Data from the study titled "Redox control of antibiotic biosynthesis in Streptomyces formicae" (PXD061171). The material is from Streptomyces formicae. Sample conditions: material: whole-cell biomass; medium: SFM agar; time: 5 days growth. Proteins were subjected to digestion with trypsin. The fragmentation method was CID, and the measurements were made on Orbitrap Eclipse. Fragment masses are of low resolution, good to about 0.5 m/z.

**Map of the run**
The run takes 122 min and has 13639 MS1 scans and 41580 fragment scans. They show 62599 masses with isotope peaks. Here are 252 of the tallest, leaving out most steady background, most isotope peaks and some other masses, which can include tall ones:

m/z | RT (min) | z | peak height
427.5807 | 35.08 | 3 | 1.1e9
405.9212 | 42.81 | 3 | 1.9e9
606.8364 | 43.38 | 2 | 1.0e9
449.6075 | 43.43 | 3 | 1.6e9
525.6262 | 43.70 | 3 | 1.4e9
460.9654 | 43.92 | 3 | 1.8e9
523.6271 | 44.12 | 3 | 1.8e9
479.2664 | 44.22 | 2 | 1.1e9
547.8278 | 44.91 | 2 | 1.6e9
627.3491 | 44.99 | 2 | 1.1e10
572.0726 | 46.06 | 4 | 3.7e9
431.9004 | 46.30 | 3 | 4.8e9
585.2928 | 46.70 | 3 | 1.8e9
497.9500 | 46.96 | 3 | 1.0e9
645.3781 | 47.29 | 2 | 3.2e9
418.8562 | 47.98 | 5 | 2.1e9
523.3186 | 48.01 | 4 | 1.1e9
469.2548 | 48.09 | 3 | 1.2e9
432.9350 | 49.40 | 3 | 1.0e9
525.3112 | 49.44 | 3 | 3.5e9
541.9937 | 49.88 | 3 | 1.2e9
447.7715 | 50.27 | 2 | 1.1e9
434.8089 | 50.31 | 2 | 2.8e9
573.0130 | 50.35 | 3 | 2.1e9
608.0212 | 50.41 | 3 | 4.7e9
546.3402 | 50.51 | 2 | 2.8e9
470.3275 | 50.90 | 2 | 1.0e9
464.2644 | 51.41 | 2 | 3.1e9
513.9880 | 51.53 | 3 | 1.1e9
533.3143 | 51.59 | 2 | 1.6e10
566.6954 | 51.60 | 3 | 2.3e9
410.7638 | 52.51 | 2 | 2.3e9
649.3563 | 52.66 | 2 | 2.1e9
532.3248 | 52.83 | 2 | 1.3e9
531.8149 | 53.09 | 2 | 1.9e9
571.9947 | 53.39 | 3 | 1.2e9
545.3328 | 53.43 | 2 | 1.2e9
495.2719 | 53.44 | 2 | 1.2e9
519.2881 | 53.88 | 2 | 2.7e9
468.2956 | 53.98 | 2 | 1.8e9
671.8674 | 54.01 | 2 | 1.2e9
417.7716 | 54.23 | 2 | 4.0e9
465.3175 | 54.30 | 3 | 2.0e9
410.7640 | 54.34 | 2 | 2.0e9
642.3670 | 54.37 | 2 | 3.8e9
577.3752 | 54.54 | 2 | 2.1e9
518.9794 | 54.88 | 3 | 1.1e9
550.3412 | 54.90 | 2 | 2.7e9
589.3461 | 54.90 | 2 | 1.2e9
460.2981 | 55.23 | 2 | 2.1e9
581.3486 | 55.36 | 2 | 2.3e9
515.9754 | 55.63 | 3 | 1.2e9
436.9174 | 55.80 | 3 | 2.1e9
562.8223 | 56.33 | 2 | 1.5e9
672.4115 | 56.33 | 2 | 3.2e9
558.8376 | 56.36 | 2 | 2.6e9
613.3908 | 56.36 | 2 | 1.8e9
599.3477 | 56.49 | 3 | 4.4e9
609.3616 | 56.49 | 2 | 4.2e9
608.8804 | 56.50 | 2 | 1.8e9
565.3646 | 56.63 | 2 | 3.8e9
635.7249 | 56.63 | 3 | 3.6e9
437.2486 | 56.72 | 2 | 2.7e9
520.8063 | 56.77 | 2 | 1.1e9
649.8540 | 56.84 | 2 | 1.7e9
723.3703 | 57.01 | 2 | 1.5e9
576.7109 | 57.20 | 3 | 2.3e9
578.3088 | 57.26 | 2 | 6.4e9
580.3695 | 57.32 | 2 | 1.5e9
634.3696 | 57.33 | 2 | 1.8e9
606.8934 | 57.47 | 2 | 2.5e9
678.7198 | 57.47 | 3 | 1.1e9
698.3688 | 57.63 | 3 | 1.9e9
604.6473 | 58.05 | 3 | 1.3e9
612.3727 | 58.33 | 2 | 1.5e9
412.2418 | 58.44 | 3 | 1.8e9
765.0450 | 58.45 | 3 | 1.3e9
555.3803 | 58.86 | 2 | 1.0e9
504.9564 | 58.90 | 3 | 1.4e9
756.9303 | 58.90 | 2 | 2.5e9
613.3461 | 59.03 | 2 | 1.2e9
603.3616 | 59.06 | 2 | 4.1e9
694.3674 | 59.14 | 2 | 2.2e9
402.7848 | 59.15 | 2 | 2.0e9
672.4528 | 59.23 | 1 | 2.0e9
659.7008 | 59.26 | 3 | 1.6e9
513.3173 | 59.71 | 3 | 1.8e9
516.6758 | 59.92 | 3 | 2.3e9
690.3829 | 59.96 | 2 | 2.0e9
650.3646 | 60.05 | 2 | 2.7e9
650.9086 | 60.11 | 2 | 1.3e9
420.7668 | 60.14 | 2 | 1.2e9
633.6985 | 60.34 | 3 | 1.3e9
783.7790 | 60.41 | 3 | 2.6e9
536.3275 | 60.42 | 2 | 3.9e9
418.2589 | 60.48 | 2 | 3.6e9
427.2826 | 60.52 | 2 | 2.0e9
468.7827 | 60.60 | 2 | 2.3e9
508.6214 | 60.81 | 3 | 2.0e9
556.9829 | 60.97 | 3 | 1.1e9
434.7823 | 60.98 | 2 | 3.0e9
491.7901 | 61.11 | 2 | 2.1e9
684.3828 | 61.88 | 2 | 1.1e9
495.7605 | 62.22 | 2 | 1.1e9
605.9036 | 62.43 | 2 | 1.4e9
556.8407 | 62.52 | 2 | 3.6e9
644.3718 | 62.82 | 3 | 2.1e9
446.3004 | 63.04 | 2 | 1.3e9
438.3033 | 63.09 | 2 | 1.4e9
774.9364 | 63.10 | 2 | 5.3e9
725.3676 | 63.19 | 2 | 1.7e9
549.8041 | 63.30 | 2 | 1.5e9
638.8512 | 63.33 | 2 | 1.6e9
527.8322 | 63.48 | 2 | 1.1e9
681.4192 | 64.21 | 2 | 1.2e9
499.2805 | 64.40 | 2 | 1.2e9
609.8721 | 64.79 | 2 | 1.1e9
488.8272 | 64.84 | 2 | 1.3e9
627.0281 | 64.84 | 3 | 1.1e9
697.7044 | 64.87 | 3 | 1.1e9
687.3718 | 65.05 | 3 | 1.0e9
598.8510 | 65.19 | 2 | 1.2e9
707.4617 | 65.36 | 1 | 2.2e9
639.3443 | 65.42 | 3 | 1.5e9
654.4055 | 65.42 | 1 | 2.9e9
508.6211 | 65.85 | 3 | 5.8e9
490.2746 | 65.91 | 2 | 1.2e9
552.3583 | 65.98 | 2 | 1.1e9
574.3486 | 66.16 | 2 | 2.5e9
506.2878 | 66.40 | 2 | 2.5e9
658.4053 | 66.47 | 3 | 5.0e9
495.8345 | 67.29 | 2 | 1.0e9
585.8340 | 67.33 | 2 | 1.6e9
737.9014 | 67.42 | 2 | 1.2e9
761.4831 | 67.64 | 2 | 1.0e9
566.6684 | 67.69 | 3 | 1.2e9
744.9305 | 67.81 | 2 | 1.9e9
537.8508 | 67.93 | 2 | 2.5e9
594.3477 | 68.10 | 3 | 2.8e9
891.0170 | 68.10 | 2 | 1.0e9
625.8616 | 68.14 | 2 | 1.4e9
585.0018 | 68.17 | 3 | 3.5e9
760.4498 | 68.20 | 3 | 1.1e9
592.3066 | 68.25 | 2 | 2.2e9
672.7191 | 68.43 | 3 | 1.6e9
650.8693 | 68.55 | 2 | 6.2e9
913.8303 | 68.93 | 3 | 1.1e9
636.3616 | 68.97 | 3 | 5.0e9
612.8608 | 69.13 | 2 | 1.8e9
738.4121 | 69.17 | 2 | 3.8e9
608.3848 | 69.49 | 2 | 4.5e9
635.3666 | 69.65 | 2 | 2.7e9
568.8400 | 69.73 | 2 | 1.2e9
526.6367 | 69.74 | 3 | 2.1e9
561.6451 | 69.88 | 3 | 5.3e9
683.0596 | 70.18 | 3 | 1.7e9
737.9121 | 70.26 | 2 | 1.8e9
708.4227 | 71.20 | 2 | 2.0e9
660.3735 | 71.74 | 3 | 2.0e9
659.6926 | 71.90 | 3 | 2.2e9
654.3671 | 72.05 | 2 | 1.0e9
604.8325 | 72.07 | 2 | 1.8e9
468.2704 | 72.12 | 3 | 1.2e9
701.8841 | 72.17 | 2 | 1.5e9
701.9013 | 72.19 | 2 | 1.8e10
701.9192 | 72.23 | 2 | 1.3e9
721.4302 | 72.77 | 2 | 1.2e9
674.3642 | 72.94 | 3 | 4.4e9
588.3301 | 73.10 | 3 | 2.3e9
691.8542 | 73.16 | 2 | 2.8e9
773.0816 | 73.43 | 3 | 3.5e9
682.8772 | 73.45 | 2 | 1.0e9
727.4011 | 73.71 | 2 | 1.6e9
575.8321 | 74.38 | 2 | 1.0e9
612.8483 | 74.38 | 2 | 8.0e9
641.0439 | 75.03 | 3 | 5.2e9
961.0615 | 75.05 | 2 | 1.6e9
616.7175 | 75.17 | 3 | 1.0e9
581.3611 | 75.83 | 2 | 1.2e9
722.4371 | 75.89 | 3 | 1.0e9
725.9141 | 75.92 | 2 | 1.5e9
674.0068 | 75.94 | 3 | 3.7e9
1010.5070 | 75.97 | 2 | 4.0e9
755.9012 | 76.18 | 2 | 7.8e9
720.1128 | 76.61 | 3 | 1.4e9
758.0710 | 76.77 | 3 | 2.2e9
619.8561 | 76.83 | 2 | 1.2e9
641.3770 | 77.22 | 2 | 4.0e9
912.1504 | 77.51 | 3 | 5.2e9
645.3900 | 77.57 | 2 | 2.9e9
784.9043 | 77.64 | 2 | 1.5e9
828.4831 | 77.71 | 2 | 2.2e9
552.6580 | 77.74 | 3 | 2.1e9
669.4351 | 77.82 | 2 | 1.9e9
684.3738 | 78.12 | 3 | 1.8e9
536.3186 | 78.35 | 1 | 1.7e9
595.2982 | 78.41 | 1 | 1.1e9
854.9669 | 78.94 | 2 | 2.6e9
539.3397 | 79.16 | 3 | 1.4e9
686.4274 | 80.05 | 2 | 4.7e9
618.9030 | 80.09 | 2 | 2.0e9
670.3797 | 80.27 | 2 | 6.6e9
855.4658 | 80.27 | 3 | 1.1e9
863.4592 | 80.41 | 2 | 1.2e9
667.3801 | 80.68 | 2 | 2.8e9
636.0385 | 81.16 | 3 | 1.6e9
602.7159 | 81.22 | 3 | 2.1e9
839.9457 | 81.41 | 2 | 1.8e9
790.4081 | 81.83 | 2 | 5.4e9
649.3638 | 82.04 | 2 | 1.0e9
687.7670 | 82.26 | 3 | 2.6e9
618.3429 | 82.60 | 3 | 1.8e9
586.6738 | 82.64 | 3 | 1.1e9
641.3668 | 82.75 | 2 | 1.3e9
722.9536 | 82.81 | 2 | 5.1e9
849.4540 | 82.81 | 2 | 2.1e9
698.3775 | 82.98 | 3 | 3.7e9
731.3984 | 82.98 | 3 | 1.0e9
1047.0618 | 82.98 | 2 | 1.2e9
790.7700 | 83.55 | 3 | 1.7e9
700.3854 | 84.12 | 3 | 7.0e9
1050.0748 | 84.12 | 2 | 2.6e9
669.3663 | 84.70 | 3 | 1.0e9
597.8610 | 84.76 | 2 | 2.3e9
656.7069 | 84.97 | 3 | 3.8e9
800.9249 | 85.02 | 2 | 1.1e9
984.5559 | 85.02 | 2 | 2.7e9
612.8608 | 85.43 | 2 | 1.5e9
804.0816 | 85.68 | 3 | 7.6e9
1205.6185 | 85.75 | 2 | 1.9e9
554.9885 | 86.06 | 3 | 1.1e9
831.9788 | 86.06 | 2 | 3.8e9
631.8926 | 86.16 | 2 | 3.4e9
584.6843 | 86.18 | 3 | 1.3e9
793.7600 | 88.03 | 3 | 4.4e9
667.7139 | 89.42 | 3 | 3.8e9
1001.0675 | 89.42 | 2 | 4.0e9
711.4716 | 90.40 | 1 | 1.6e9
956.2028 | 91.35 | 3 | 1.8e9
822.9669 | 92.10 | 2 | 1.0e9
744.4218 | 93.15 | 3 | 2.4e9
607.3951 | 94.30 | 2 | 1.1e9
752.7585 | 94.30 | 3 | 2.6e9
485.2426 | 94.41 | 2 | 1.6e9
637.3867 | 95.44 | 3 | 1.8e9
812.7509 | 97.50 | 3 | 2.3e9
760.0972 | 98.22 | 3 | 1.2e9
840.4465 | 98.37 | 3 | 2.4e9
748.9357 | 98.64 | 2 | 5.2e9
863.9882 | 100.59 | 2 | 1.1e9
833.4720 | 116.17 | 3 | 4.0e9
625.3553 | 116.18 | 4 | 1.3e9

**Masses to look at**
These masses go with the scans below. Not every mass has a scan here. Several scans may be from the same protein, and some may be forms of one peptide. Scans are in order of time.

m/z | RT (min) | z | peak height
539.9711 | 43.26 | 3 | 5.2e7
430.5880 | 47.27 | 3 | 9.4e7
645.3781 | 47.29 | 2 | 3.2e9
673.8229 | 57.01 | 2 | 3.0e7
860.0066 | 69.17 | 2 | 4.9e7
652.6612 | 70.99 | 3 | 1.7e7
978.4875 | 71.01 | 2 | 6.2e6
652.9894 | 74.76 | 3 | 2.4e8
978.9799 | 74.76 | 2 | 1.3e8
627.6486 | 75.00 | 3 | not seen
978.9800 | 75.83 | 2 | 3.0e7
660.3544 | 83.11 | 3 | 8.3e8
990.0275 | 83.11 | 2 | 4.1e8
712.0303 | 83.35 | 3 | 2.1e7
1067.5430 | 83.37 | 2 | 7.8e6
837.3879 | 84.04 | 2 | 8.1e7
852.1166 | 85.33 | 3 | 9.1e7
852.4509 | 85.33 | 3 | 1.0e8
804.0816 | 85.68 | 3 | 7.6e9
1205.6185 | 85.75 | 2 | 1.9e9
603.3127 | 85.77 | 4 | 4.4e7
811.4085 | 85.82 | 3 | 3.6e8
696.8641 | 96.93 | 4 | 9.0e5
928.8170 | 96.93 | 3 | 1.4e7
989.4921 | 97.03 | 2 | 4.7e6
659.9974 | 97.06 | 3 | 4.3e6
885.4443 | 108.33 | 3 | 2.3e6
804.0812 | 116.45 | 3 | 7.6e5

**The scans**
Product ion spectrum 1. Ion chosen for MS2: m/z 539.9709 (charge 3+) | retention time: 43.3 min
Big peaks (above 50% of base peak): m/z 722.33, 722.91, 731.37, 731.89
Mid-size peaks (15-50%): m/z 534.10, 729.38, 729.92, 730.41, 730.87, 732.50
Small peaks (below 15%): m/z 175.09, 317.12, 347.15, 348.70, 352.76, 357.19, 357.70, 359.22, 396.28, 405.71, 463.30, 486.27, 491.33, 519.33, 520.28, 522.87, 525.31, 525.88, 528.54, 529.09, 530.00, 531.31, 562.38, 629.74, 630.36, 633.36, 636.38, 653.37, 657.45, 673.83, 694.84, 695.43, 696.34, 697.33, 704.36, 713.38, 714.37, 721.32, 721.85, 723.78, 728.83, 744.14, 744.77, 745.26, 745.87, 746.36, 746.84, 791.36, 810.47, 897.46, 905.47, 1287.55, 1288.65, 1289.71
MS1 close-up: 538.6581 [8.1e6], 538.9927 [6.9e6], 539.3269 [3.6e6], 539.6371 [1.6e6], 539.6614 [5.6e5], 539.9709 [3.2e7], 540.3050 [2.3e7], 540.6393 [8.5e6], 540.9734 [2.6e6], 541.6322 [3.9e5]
Assigned peaks: 175.09 is y1, 347.15 is y3, 713.38 is y6, 357.19 is y6^2, 529.09 is y10^2, 463.30 is b2, 562.38 is b3, 633.36 is b4, 704.36 is b5, 791.36 is b6, 905.47 is b7, 636.38 is b10^2, 722.33 is b12^2, 696.34 is y6-NH3, 897.46 is y8-NH3, 534.10 is parent-H2O^3, 697.33 is y6-NH3 13C, 714.37 is y6 13C
Interpretation: [TMTpro]-GTVAASNPIRGN[Deamidated]R
Estimated confidence: 99%
Alternative assignments: none
Source protein: Flagellar hook-length control protein FliK (KY5_7610, A0A291QM47)

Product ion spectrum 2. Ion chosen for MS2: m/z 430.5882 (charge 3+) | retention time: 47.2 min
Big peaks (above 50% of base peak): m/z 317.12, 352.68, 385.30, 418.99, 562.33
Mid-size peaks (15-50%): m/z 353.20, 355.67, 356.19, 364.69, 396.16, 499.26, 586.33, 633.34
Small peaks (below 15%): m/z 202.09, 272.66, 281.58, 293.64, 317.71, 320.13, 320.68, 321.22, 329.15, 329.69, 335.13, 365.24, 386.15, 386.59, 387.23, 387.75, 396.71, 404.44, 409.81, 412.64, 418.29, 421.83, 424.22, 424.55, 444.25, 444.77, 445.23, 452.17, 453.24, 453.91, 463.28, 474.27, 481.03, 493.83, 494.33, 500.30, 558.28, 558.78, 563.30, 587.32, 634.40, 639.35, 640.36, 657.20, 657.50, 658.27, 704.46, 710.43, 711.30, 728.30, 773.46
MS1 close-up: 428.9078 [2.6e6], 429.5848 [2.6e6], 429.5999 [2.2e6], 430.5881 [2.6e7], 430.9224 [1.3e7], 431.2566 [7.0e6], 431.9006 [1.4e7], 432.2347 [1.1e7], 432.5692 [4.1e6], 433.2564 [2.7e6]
Compared with scan 1, the neutral mass is about 328.15 Da lighter. Shared peaks include scan 1's b2, b3, b4 and b5. Moved by the same mass, divided by the ion's charge: scan 1's b12^2 to 558.28 (b9^2 here), y6 to 385.30 (y3 here), y10^2 to 364.69 (y7^2 here).
Assigned peaks: 385.30 is y3, 499.26 is y4, 586.33 is y5, 293.64 is y5^2, 657.50 is y6, 329.15 is y6^2, 728.30 is y7, 364.69 is y7^2, 463.28 is b2, 562.33 is b3, 633.34 is b4, 704.46 is b5, 352.68 is b5^2, 396.16 is b6^2, 453.24 is b7^2, 558.28 is b9^2, 639.35 is y6-H2O, 320.13 is y6-H2O^2, 710.43 is y7-H2O, 355.67 is y7-H2O^2, 773.46 is b6-H2O, 387.23 is b6-H2O^2, 444.25 is b7-H2O^2, 424.55 is parent-H2O^3, 386.15 is y3 13C, 500.30 is y4 13C, 563.30 is b3 13C, 587.32 is y5 13C, 634.40 is b4 13C
Interpretation: [TMTpro]-GTVAASNPIR
Estimated confidence: 99%
Alternative assignments: none
Source protein: Flagellar hook-length control protein FliK (KY5_7610, A0A291QM47)

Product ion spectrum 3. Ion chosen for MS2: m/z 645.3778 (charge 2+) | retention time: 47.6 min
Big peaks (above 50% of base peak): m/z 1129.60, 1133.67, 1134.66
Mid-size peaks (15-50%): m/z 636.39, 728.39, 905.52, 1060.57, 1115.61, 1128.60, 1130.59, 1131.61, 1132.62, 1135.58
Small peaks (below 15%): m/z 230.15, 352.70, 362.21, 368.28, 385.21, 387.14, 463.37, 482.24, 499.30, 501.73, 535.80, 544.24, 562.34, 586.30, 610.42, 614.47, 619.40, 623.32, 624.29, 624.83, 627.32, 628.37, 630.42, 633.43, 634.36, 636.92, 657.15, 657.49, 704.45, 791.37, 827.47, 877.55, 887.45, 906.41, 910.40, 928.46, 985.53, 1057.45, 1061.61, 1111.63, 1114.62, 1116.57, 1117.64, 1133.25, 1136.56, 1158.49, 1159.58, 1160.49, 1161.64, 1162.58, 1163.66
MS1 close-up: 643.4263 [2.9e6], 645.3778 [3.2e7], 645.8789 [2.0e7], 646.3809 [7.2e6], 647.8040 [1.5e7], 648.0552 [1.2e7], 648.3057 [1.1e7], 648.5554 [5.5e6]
The same neutral mass as scan 2, in a different charge state and at about the same time. Shared peaks include scan 2's b3, b4, b5, y3, y4, y5, y6 and y7.
Assigned peaks: 385.21 is y3, 499.30 is y4, 586.30 is y5, 657.49 is y6, 728.39 is y7, 827.47 is y8, 928.46 is y9, 362.21 is b1, 463.37 is b2, 562.34 is b3, 633.43 is b4, 704.45 is b5, 791.37 is b6, 905.52 is b7, 1115.61 is b9, 368.28 is y3-NH3, 482.24 is y4-NH3, 910.40 is y9-H2O, 544.24 is b3-H2O, 887.45 is b7-H2O, 985.53 is b8-NH3, 877.55 is a7, 636.39 is parent-H2O^2, 634.36 is b4 13C, 906.41 is b7 13C, 1116.57 is b9 13C
Interpretation: [TMTpro]-GTVAASNPIR
Estimated confidence: 99%
Alternative assignments: none
Source protein: Flagellar hook-length control protein FliK (KY5_7610, A0A291QM47)

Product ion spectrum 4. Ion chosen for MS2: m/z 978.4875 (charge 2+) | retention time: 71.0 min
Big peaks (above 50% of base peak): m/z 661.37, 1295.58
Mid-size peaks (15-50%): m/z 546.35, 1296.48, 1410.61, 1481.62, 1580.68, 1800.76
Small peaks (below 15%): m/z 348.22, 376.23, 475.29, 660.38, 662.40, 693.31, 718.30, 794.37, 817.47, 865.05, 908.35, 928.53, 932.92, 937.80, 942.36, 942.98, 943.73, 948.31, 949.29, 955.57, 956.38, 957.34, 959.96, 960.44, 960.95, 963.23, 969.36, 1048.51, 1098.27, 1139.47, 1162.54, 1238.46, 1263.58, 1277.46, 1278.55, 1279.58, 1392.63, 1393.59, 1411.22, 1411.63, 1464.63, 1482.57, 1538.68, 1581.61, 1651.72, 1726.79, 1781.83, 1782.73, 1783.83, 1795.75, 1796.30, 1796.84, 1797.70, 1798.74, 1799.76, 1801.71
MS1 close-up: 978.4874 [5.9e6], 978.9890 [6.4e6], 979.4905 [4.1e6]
Assigned peaks: 693.31 is y6, 794.37 is y7, 908.35 is y8, 1139.47 is y10, 1238.46 is y11, 1295.58 is y12, 1410.61 is y13, 1481.62 is y14, 1580.68 is y15, 376.23 is b1, 475.29 is b2, 661.37 is b4, 718.30 is b5, 817.47 is b6, 1048.51 is b8, 1162.54 is b9, 1263.58 is b10, 1538.68 is b13, 1781.83 is b15, 1278.55 is y12-NH3, 1464.63 is y14-NH3, 960.44 is b7-NH3, 348.22 is a1, 546.35 is b3 or y5, 662.40 is b4 13C, 1279.58 is y12-NH3 13C, 1296.48 is y12 13C, 1482.57 is y14 13C, 1581.61 is y15 13C
Interpretation: [TMTpro]-AVADGVC[Carbamidomethyl]ANTFGAGWR
Estimated confidence: 99%
Alternative assignments: none
Source protein: Flagellar hook-length control protein FliK (KY5_7610, A0A291QM47)

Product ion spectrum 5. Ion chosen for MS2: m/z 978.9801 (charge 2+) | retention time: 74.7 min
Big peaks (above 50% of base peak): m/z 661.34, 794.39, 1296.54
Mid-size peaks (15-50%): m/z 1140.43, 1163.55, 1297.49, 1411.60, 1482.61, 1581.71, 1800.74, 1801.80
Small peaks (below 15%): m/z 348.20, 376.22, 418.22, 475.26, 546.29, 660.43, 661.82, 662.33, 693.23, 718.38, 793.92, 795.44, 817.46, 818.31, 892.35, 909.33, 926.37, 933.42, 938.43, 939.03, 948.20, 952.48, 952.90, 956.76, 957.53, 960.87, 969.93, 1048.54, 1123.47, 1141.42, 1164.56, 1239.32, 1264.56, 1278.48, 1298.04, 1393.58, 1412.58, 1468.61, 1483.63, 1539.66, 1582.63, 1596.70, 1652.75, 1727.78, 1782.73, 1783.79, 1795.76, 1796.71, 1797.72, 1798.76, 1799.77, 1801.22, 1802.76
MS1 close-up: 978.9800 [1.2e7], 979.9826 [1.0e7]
Relative to scan 4, this peptide measures about 0.99 Da heavier. Recurring here: scan 4's b1, b2, b4, b5, b6, b8, y6 and y7.
Assigned peaks: 418.22 is y3, 693.23 is y6, 794.39 is y7, 909.33 is y8, 1140.43 is y10, 1296.54 is y12, 1411.60 is y13, 1482.61 is y14, 1581.71 is y15, 376.22 is b1, 475.26 is b2, 661.34 is b4, 718.38 is b5, 817.46 is b6, 1048.54 is b8, 1163.55 is b9, 1264.56 is b10, 1468.61 is b12, 1539.66 is b13, 1596.70 is b14, 1782.73 is b15, 892.35 is y8-NH3, 1123.47 is y10-NH3, 1278.48 is y12-H2O, 348.20 is a1, 546.29 is y5 or b3, 969.93 is parent-H2O^2, 795.44 is y7 13C, 818.31 is b6 13C, 1141.42 is y10 13C, 1164.56 is b9 13C, 1297.49 is y12 13C, 1412.58 is y13 13C, 1483.63 is y14 13C, 1582.63 is y15 13C, 1783.79 is b15 13C
Interpretation: [TMTpro]-AVADGVC[Carbamidomethyl]AN[Deamidated]TFGAGWR
Estimated confidence: 99%
Alternative assignments: none
Source protein: Flagellar hook-length control protein FliK (KY5_7610, A0A291QM47)

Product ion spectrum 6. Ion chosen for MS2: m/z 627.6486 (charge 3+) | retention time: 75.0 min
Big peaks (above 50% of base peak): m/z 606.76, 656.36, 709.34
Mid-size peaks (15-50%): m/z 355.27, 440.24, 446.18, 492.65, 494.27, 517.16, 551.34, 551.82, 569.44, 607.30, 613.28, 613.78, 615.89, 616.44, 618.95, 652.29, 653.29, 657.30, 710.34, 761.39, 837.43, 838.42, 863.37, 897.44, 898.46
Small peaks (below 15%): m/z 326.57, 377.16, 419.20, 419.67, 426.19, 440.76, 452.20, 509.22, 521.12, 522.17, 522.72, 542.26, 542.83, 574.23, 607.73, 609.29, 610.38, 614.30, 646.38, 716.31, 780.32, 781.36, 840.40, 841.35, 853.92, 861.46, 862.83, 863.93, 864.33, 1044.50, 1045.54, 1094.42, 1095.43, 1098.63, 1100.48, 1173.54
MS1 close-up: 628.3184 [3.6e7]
Assigned peaks: 426.19 is y3, 652.29 is y5, 709.34 is y6, 355.27 is y6^2, 780.32 is y7, 837.43 is y8, 419.20 is y8^2, 492.65 is y9^2, 613.78 is y12^2, 452.20 is b1, 509.22 is b2, 656.36 is b3, 840.40 is b5, 897.44 is b6, 1044.50 is b7, 522.72 is b7^2, 551.34 is b8^2, 853.92 is b14^2, 542.26 is b8-H2O^2, 377.16 is y11^3 or b4^2, 657.30 is b3 13C, 710.34 is y6 13C, 838.42 is y8 13C
Interpretation: [TMTpro]-FGFPSGFGAGPENHR
Estimated confidence: 99%
Alternative assignments: none
Source protein: Putative esterase (KY5_7982, A0A291QMC3)

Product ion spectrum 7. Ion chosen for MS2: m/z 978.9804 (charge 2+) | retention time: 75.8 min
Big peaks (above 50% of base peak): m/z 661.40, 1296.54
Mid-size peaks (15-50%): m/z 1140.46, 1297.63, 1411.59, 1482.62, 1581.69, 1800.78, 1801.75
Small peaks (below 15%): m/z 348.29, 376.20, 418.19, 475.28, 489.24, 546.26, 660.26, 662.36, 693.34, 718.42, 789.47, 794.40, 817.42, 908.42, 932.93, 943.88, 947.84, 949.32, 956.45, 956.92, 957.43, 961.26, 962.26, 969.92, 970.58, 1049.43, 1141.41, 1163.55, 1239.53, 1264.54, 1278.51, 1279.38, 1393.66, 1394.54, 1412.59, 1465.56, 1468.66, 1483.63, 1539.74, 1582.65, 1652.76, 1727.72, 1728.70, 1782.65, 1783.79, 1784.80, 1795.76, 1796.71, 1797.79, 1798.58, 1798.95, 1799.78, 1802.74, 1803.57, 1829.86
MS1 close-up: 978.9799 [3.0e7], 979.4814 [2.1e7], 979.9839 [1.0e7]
Assigned peaks: none
Interpretation: none found

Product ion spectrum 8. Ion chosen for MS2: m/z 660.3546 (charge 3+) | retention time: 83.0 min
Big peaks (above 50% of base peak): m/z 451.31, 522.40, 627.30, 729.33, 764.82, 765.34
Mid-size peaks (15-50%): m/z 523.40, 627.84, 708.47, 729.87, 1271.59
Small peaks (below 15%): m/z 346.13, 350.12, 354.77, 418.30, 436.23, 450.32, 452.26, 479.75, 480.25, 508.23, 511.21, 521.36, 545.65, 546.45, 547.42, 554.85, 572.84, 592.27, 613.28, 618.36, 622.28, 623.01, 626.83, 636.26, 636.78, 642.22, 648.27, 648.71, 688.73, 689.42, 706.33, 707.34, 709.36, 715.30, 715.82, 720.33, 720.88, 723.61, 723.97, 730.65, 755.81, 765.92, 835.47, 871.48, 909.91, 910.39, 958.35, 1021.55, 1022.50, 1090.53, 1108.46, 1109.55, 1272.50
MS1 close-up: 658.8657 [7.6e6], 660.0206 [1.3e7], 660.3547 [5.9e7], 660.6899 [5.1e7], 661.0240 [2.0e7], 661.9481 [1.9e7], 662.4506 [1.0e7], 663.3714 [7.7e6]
Assigned peaks: 451.31 is y1, 522.40 is y2, 708.47 is y3, 354.77 is y3^2, 871.48 is y4, 436.23 is y4^2, 479.75 is y5^2, 572.84 is y6^2, 418.30 is b1, 547.42 is b2, 835.47 is b6, 1021.55 is b7, 511.21 is b7^2, 1108.46 is b8, 554.85 is b8^2, 1271.59 is b9, 636.26 is b9^2, 729.33 is b10^2, 764.82 is b11^2, 1090.53 is b8-H2O, 627.30 is b9-H2O^2, 452.26 is y1 13C, 523.40 is y2 13C, 709.36 is y3 13C, 1022.50 is b7 13C, 1109.55 is b8 13C, 1272.50 is b9 13C
Interpretation: [TMTpro]-LESSGGWSYWAK[TMTpro]
Estimated confidence: 99%
Alternative assignments: none
Source protein: Flagellar hook-length control protein FliK (KY5_7610, A0A291QM47)

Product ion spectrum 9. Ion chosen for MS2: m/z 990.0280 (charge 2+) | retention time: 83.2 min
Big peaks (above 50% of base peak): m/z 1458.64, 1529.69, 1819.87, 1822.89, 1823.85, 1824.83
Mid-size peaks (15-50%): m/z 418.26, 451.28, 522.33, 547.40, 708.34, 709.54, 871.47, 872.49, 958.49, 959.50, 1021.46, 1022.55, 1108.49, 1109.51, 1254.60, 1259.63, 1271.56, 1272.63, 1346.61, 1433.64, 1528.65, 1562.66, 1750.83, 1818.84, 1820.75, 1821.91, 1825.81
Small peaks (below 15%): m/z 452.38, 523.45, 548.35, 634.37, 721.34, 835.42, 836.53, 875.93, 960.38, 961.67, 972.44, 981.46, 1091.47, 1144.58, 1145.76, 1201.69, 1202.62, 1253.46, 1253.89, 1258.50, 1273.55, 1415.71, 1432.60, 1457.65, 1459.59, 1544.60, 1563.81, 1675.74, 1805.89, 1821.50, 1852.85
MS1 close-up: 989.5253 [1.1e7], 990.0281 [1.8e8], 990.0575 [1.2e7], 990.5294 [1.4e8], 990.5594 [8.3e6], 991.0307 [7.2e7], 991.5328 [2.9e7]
The same neutral mass as scan 8, at another charge and at about the same time. The peaks in common include that scan's b6, b7, b8, b9, y1, y2, y3 and y4.
Assigned peaks: 451.28 is y1, 522.33 is y2, 708.34 is y3, 871.47 is y4, 958.49 is y5, 1144.58 is y6, 1201.69 is y7, 1258.50 is y8, 1432.60 is y10, 418.26 is b1, 547.40 is b2, 634.37 is b3, 721.34 is b4, 835.42 is b6, 1021.46 is b7, 1108.49 is b8, 1271.56 is b9, 1457.65 is b10, 1528.65 is b11, 1415.71 is y10-NH3, 1544.60 is y11-NH3, 1091.47 is b8-NH3, 1253.46 is b9-H2O, 452.38 is y1 13C, 523.45 is y2 13C, 548.35 is b2 13C, 836.53 is b6 13C
Interpretation: [TMTpro]-LESSGGWSYWAK[TMTpro]
Estimated confidence: 99%
Alternative assignments: none
Source protein: Flagellar hook-length control protein FliK (KY5_7610, A0A291QM47)

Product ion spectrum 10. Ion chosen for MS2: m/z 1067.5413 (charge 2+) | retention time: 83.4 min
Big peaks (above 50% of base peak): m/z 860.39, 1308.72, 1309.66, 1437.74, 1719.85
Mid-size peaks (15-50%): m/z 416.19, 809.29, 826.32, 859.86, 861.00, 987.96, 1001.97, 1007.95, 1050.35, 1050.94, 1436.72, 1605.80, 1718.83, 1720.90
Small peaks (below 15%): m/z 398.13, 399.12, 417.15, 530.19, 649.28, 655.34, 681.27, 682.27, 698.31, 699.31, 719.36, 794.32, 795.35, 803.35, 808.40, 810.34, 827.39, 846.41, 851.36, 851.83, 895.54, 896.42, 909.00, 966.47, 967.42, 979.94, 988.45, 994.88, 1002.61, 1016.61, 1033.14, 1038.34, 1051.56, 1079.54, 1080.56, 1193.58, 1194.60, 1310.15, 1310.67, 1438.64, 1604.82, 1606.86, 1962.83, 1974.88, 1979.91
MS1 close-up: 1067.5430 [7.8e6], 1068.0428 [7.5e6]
Assigned peaks: 416.19 is y3, 530.19 is y4, 698.31 is y6, 826.32 is y7, 794.32 is b3, 895.54 is b4, 966.47 is b5, 1079.54 is b6, 1193.58 is b7, 1308.72 is b8, 1436.72 is b9, 719.36 is b9^2, 1604.82 is b11, 803.35 is b11^2, 1718.83 is b12, 860.39 is b12^2, 1001.97 is b14^2, 398.13 is y3-H2O, 399.12 is y3-NH3, 681.27 is y6-NH3, 808.40 is y7-H2O, 809.29 is y7-NH3, 1038.34 is y9-NH3, 417.15 is y3 13C, 795.35 is b3 13C, 810.34 is y7-NH3 13C, 967.42 is b5 13C
Interpretation: [TMTpro]-RFWTAINDQPANPWN
Estimated confidence: 99%
Alternative assignments: none
Source protein: Flagellar hook-length control protein FliK (KY5_7610, A0A291QM47)

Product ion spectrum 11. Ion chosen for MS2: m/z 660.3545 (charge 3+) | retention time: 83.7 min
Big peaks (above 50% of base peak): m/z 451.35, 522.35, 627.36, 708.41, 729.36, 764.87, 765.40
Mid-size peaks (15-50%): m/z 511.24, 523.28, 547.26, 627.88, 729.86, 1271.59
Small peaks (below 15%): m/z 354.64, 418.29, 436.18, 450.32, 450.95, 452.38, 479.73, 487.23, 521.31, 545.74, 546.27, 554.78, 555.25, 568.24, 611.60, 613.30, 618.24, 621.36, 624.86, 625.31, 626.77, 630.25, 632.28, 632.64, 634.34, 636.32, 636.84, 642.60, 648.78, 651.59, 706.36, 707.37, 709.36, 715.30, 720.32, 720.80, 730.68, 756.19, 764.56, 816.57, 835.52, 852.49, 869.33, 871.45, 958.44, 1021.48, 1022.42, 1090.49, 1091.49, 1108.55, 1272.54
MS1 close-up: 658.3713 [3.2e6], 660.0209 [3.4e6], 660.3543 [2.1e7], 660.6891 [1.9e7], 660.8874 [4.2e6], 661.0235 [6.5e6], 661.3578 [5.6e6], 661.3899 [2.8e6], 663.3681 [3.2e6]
The same neutral mass as scan 9, in a different charge state and at about the same time. The peaks in common include that scan's b7, b8, b9, y1, y2, y3, y4 and y5.
Assigned peaks: 451.35 is y1, 522.35 is y2, 708.41 is y3, 354.64 is y3^2, 871.45 is y4, 958.44 is y5, 479.73 is y5^2, 418.29 is b1, 547.26 is b2, 634.34 is b3, 835.52 is b6, 1021.48 is b7, 511.24 is b7^2, 1108.55 is b8, 554.78 is b8^2, 1271.59 is b9, 636.32 is b9^2, 729.36 is b10^2, 764.87 is b11^2, 1090.49 is b8-H2O, 545.74 is b8-H2O^2, 627.36 is b9-H2O^2, 720.32 is b10-H2O^2, 452.38 is y1 13C, 523.28 is y2 13C, 709.36 is y3 13C, 1022.42 is b7 13C, 1091.49 is b8-H2O 13C, 1272.54 is b9 13C
Interpretation: [TMTpro]-LESSGGWSYWAK[TMTpro]
Estimated confidence: 99%
Alternative assignments: none
Source protein: Flagellar hook-length control protein FliK (KY5_7610, A0A291QM47)

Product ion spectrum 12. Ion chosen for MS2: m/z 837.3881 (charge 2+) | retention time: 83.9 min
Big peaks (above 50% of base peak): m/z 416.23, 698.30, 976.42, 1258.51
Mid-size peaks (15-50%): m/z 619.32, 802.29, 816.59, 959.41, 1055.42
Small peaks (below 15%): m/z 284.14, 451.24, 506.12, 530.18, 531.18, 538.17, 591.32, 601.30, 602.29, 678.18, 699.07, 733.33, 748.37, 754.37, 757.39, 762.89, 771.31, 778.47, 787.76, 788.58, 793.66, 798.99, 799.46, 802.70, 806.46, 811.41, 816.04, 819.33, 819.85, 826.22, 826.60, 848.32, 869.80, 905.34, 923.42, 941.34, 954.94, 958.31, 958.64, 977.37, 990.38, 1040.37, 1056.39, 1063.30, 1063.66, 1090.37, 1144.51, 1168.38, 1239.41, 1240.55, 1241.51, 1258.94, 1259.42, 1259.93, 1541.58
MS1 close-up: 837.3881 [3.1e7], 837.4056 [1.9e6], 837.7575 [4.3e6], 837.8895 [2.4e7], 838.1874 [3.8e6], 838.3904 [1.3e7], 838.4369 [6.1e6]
Against scan 10, the neutral mass is about 460.31 Da lighter. Recurring here: that scan's y3, y4 and y6. Moved by the same mass: scan 10's b5 to 506.12 (b4 here), b6 to 619.32 (b5 here), b7 to 733.33 (b6 here), b8 to 848.32 (b7 here), b9 to 976.42 (b8 here).
Assigned peaks: 416.23 is y3, 530.18 is y4, 698.30 is y6, 941.34 is y8, 1055.42 is y9, 1168.38 is y10, 506.12 is b4, 619.32 is b5, 733.33 is b6, 848.32 is b7, 976.42 is b8, 1144.51 is b10, 1258.51 is b11, 1541.58 is b13, 923.42 is y8-H2O, 958.31 is b8-H2O, 959.41 is b8-NH3, 1240.55 is b11-H2O, 1241.51 is b11-NH3, 591.32 is a5, 977.37 is b8 13C
Interpretation: FWTAINDQPANPWN
Estimated confidence: 99%
Alternative assignments: none
Source protein: Flagellar hook-length control protein FliK (KY5_7610, A0A291QM47)

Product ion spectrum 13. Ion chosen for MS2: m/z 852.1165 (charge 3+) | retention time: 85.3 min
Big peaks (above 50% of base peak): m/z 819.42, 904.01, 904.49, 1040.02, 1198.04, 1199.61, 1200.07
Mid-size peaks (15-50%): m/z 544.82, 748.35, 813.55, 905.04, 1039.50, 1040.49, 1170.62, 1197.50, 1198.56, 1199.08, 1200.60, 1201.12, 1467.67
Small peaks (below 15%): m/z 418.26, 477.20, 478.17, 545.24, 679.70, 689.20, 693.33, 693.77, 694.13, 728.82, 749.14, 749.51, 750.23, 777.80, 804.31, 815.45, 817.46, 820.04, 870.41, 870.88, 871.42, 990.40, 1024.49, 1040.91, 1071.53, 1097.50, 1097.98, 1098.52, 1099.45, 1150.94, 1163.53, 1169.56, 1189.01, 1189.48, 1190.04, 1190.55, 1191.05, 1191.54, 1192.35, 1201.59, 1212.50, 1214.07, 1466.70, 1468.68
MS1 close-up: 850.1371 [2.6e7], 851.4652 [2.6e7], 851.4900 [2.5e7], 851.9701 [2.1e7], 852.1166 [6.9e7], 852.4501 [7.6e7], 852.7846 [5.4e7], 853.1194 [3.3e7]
Assigned peaks: 815.45 is y7, 1098.52 is y9, 1169.56 is y10, 1466.70 is y13, 904.01 is y16^2, 1040.02 is y19^2, 477.20 is b2, 748.35 is b5, 819.42 is b6, 544.82 is b8^2, 693.33 is b11^2, 728.82 is b12^2, 870.41 is b14^2, 1071.53 is b8-NH3, 478.17 is b2 13C, 1099.45 is y9 13C, 1467.67 is y13 13C
Interpretation: [TMTpro]-GDGVDALRPAEAPWPARPFEV
Estimated confidence: 90%
Alternative assignments: none
Source protein: ADP-ribose pyrophosphatase (KY5_1675c, A0A291Q5C9)

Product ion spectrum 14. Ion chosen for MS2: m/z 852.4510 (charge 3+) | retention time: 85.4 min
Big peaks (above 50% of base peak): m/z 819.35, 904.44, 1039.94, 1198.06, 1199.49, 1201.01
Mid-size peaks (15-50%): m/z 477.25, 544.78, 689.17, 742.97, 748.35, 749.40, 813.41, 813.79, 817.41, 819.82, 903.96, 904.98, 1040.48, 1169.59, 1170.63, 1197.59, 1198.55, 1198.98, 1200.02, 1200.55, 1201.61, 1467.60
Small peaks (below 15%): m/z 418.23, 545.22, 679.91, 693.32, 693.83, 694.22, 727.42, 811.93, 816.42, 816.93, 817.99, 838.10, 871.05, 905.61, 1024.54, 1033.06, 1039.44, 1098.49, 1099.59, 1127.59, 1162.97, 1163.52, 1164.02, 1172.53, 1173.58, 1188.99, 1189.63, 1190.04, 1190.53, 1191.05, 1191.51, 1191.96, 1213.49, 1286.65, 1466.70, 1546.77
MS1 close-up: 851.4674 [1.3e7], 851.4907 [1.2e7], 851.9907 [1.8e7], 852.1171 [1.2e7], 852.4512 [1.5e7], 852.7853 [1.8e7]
Assigned peaks: 1098.49 is y9, 1169.59 is y10, 1466.70 is y13, 811.93 is y14^2, 904.44 is y16^2, 1039.94 is y19^2, 477.25 is b2, 748.35 is b5, 819.35 is b6, 544.78 is b8^2, 693.32 is b11^2, 813.41 is b20^3, 749.40 is b5 13C
Interpretation: [TMTpro]-GDGVDALRPAEAPWPARPFEV at M+1
Estimated confidence: 80%
Alternative assignments: none
Source protein: ADP-ribose pyrophosphatase (KY5_1675c, A0A291Q5C9), if the peptide is right

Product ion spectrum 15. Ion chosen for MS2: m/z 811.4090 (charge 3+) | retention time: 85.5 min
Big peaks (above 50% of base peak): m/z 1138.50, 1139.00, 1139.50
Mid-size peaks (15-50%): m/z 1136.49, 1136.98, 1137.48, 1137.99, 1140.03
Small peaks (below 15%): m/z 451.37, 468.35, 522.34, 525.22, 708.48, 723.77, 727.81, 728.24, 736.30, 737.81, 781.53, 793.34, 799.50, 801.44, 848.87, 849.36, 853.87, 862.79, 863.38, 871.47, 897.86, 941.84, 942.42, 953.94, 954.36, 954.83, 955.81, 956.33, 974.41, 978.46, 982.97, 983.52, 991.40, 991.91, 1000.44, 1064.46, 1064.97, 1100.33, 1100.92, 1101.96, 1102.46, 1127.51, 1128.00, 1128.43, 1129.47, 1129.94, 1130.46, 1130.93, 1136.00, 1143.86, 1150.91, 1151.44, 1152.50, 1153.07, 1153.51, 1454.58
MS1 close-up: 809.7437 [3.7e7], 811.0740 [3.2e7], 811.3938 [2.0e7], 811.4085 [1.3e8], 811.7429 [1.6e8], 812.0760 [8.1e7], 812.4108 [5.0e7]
Assigned peaks: none
Interpretation: no reliable match

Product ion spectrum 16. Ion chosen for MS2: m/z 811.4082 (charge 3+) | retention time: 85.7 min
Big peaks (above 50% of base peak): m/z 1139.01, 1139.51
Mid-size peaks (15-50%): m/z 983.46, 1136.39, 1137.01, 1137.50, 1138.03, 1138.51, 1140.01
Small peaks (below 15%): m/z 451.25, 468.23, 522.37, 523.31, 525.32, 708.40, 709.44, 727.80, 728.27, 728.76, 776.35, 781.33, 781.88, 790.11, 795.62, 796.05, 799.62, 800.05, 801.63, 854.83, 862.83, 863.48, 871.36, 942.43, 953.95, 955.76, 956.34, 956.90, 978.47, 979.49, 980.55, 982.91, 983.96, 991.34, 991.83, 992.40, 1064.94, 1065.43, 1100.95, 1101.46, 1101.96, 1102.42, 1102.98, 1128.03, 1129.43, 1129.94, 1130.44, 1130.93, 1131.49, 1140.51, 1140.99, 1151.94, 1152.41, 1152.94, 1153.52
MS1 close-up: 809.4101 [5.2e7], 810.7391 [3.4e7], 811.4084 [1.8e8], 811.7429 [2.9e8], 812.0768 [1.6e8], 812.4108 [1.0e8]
Assigned peaks: none
Interpretation: not identified

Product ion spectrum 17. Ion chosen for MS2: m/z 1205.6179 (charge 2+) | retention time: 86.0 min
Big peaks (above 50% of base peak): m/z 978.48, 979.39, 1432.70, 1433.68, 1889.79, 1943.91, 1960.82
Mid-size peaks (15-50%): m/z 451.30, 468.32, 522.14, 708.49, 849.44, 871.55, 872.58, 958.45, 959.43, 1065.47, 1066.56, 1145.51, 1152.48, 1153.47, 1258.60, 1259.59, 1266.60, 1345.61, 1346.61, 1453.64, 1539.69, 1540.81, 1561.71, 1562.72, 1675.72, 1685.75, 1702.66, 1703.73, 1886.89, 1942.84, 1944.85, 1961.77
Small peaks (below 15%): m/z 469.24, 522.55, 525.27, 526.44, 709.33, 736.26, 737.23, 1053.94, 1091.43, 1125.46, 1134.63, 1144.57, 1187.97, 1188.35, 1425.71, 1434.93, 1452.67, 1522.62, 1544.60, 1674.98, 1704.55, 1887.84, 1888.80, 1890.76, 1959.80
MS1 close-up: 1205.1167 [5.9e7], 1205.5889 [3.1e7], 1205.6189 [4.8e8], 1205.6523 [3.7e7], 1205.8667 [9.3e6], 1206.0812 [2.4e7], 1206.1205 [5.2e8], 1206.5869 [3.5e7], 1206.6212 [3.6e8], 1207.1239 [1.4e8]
Compared with scan 8, the neutral mass is about 431.18 Da heavier. Shared peaks include scan 8's y1, y3 and y4. Shifted by that mass: scan 8's b1 to 849.44 (b5 here), b2 to 978.48 (b6 here), b6 to 1266.60 (b10 here), b7 to 1452.67 (b11 here), b8 to 1539.69 (b12 here).
Assigned peaks: 451.30 is y1, 708.49 is y3, 871.55 is y4, 958.45 is y5, 1144.57 is y6, 1258.60 is y8, 1345.61 is y9, 1432.70 is y10, 1561.71 is y11, 468.32 is b1, 525.27 is b2, 736.26 is b4, 849.44 is b5, 978.48 is b6, 1065.47 is b7, 1152.48 is b8, 1266.60 is b10, 1452.67 is b11, 1539.69 is b12, 1702.66 is b13, 1959.80 is b15, 1134.63 is b8-H2O, 1522.62 is b12-NH3, 1685.75 is b13-NH3, 1942.84 is y15 or b15-NH3, 469.24 is b1 13C, 709.33 is y3 13C, 872.58 is y4 13C, 1153.47 is b8 13C, 1259.59 is y8 13C, 1540.81 is b12 13C
Interpretation: [TMTpro]-YGPNLESSGGWSYWAK[TMTpro]
Estimated confidence: 99%
Alternative assignments: none
Source protein: Flagellar hook-length control protein FliK (KY5_7610, A0A291QM47)

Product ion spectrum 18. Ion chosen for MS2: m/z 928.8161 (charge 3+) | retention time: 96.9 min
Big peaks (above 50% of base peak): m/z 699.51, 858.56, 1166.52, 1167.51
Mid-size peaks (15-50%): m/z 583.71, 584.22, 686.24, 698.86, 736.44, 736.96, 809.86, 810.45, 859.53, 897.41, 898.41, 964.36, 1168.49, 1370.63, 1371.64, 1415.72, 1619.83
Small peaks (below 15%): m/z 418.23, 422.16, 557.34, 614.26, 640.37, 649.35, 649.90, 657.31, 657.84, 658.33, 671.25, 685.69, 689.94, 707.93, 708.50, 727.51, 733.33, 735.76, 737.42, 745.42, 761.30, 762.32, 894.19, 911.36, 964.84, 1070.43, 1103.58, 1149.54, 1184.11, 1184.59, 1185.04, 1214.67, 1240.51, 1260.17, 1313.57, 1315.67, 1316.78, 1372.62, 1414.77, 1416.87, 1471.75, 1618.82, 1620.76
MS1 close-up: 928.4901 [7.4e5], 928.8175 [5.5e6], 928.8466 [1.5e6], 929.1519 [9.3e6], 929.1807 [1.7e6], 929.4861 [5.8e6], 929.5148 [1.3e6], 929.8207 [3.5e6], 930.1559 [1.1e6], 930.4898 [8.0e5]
Assigned peaks: 557.34 is y5, 671.25 is y6, 897.41 is y8, 1166.52 is y11, 584.22 is y11^2, 1313.57 is y12, 657.31 is y12^2, 1370.63 is y13, 686.24 is y13^2, 735.76 is y14^2, 964.36 is y19^2, 745.42 is b4, 1214.67 is b9, 1315.67 is b10, 1414.77 is b11, 707.93 is b11^2, 1471.75 is b12, 736.44 is b12^2, 1618.82 is b13, 810.45 is b13^2, 1149.54 is y11-NH3, 858.56 is b5 or b14^2, 898.41 is y8 13C, 1167.51 is y11 13C, 1316.78 is b10 13C, 1619.83 is b13 13C
Interpretation: [TMTpro]-VLDLLPDGSTVGFPGDPENGPVER
Estimated confidence: 90%
Alternative assignments: none
Source protein: Glycosyltransferase 2-like domain-containing protein (KY5_4303c, A0A291QC89)

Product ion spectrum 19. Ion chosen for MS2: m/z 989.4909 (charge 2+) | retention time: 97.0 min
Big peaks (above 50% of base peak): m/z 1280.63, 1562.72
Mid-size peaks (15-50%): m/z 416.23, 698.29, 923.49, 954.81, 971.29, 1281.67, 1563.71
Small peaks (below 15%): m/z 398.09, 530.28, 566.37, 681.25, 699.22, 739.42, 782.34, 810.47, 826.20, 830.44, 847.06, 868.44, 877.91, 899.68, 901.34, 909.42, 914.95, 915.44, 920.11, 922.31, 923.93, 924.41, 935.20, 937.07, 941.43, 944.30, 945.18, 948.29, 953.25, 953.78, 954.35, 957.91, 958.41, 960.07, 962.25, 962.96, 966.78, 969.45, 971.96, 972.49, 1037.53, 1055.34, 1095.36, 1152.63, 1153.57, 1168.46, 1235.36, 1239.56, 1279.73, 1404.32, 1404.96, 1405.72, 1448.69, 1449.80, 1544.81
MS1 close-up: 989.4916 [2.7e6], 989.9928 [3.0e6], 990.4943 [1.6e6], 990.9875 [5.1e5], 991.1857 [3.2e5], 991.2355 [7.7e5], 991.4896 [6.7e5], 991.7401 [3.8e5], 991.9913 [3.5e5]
Compared with scan 12, the neutral mass is about 304.21 Da heavier. Shared peaks include scan 12's y3, y4, y6, y8, y9 and y10. Moved by the same mass: scan 12's b4 to 810.47, b5 to 923.49, b6 to 1037.53, b7 to 1152.63, b8 to 1280.63.
Assigned peaks: 416.23 is y3, 530.28 is y4, 698.29 is y6, 941.43 is y8, 1055.34 is y9, 1168.46 is y10, 1239.56 is y11, 739.42 is b3, 810.47 is b4, 923.49 is b5, 1037.53 is b6, 1152.63 is b7, 1280.63 is b8, 1448.69 is b10, 1562.72 is b11, 398.09 is y3-H2O, 681.25 is y6-NH3, 1544.81 is b11-H2O, 782.34 is a4, 699.22 is y6 13C, 1153.57 is b7 13C, 1281.67 is b8 13C, 1449.80 is b10 13C, 1563.71 is b11 13C
Interpretation: [TMTpro]-FWTAINDQPANPWN
Estimated confidence: 99%
Alternative assignments: none
Source protein: Flagellar hook-length control protein FliK (KY5_7610, A0A291QM47)

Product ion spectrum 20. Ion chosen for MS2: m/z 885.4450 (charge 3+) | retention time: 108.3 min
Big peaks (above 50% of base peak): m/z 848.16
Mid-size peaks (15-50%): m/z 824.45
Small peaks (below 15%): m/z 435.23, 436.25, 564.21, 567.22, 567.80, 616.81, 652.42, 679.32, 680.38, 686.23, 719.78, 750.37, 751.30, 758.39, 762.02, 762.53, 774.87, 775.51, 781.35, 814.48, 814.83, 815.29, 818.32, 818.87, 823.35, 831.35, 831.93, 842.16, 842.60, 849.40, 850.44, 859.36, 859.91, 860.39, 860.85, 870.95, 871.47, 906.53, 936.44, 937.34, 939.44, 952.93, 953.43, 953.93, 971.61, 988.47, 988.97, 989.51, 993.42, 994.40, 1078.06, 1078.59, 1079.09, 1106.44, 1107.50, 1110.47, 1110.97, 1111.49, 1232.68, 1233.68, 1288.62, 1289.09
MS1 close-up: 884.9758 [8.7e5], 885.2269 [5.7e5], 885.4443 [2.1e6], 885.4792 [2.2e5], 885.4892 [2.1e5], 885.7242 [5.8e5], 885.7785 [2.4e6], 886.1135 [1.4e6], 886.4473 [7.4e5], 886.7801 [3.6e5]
Assigned peaks: 435.23 is y3, 564.21 is y4, 679.32 is y5, 750.37 is y6, 936.44 is y7, 993.42 is y8, 906.53 is b6, 1232.68 is b9, 436.25 is y3 13C, 751.30 is y6 13C, 937.34 is y7 13C, 1233.68 is b9 13C
Interpretation: [TMTpro]-NASESLNLVANMLGWADEPYR
Estimated confidence: 90%
Alternative assignments: none
Source protein: cysteine desulfurase (KY5_1842c, A0A291Q4Z5)

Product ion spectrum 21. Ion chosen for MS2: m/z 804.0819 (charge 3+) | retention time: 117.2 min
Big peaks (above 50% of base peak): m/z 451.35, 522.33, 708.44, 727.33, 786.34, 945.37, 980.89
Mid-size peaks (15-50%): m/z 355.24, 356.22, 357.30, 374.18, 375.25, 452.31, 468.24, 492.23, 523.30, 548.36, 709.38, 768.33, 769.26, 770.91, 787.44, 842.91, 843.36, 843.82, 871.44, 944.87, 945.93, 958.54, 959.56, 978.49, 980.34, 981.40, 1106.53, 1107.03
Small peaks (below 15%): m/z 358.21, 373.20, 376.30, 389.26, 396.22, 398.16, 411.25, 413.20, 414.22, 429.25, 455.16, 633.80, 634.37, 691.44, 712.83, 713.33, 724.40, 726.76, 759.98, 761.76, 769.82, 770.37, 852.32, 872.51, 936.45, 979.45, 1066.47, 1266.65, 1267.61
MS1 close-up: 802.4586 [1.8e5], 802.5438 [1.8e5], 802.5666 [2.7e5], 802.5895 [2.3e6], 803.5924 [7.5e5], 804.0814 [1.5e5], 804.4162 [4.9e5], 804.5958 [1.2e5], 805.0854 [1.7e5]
Same neutral mass as scan 17, in a different charge state, but 31 min later. Shared peaks include that scan's b1, b6, b10, y1, y3, y4 and y5.
Assigned peaks: 451.35 is y1, 522.33 is y2, 708.44 is y3, 871.44 is y4, 958.54 is y5, 468.24 is b1, 978.49 is b6, 1266.65 is b10, 633.80 is b10^2, 727.33 is b11^2, 945.37 is b14^2, 980.89 is b15^2, 691.44 is y3-NH3, 842.91 is b13-H2O^2, 452.31 is y1 13C, 523.30 is y2 13C, 709.38 is y3 13C, 979.45 is b6 13C
Interpretation: [TMTpro]-YGPNLESSGGWSYWAK[TMTpro]
Estimated confidence: 99%
Alternative assignments: none
Source protein: Flagellar hook-length control protein FliK (KY5_7610, A0A291QM47)

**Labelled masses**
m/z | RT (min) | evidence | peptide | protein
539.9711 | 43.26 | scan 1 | [TMTpro]-GTVAASNPIRGN[Deamidated]R | Flagellar hook-length control protein FliK (A0A291QM47)
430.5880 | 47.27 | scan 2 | [TMTpro]-GTVAASNPIR | Flagellar hook-length control protein FliK (A0A291QM47)
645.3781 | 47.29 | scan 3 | [TMTpro]-GTVAASNPIR | Flagellar hook-length control protein FliK (A0A291QM47)
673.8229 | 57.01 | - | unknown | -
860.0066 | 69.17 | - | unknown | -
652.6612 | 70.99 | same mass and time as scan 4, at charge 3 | [TMTpro]-AVADGVC[Carbamidomethyl]ANTFGAGWR | Flagellar hook-length control protein FliK (A0A291QM47)
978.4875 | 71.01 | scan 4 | [TMTpro]-AVADGVC[Carbamidomethyl]ANTFGAGWR | Flagellar hook-length control protein FliK (A0A291QM47)
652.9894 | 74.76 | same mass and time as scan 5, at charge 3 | [TMTpro]-AVADGVC[Carbamidomethyl]AN[Deamidated]TFGAGWR | Flagellar hook-length control protein FliK (A0A291QM47)
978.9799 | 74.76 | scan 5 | [TMTpro]-AVADGVC[Carbamidomethyl]AN[Deamidated]TFGAGWR | Flagellar hook-length control protein FliK (A0A291QM47)
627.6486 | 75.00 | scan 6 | [TMTpro]-FGFPSGFGAGPENHR | Putative esterase (A0A291QMC3)
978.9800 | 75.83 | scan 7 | unknown | -
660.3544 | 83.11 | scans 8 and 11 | [TMTpro]-LESSGGWSYWAK[TMTpro] | Flagellar hook-length control protein FliK (A0A291QM47)
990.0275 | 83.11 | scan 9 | [TMTpro]-LESSGGWSYWAK[TMTpro] | Flagellar hook-length control protein FliK (A0A291QM47)
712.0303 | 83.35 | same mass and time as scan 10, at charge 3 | [TMTpro]-RFWTAINDQPANPWN | Flagellar hook-length control protein FliK (A0A291QM47)
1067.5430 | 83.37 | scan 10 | [TMTpro]-RFWTAINDQPANPWN | Flagellar hook-length control protein FliK (A0A291QM47)
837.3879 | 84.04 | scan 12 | FWTAINDQPANPWN | Flagellar hook-length control protein FliK (A0A291QM47)
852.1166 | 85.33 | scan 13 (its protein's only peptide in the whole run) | [TMTpro]-GDGVDALRPAEAPWPARPFEV | ADP-ribose pyrophosphatase (A0A291Q5C9) (rests on one peptide)
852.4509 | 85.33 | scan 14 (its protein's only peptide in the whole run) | [TMTpro]-GDGVDALRPAEAPWPARPFEV at M+1 (uncertain) | ADP-ribose pyrophosphatase (A0A291Q5C9), if the peptide is right (rests on one peptide)
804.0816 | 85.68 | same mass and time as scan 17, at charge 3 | [TMTpro]-YGPNLESSGGWSYWAK[TMTpro] | Flagellar hook-length control protein FliK (A0A291QM47)
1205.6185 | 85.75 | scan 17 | [TMTpro]-YGPNLESSGGWSYWAK[TMTpro] | Flagellar hook-length control protein FliK (A0A291QM47)
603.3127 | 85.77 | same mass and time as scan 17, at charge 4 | [TMTpro]-YGPNLESSGGWSYWAK[TMTpro] | Flagellar hook-length control protein FliK (A0A291QM47)
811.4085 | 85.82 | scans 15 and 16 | unknown | -
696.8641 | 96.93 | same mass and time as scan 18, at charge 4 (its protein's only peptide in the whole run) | [TMTpro]-VLDLLPDGSTVGFPGDPENGPVER | Glycosyltransferase 2-like domain-containing protein (A0A291QC89) (rests on one peptide)
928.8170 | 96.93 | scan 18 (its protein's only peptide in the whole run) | [TMTpro]-VLDLLPDGSTVGFPGDPENGPVER | Glycosyltransferase 2-like domain-containing protein (A0A291QC89) (rests on one peptide)
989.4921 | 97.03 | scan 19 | [TMTpro]-FWTAINDQPANPWN | Flagellar hook-length control protein FliK (A0A291QM47)
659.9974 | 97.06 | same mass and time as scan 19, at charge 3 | [TMTpro]-FWTAINDQPANPWN | Flagellar hook-length control protein FliK (A0A291QM47)
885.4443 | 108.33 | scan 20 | [TMTpro]-NASESLNLVANMLGWADEPYR | cysteine desulfurase (A0A291Q4Z5)
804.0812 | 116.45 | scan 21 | [TMTpro]-YGPNLESSGGWSYWAK[TMTpro] | Flagellar hook-length control protein FliK (A0A291QM47)

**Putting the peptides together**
- Scans 1, 2, 3, 4, 5, 8, 9, 10, 11, 12, 17, 19 and 21: 7 peptides of Flagellar hook-length control protein FliK (KY5_7610, A0A291QM47). These scans cover residues 100-112, 117-132, 141-156 and 164-178 of its 178 residues.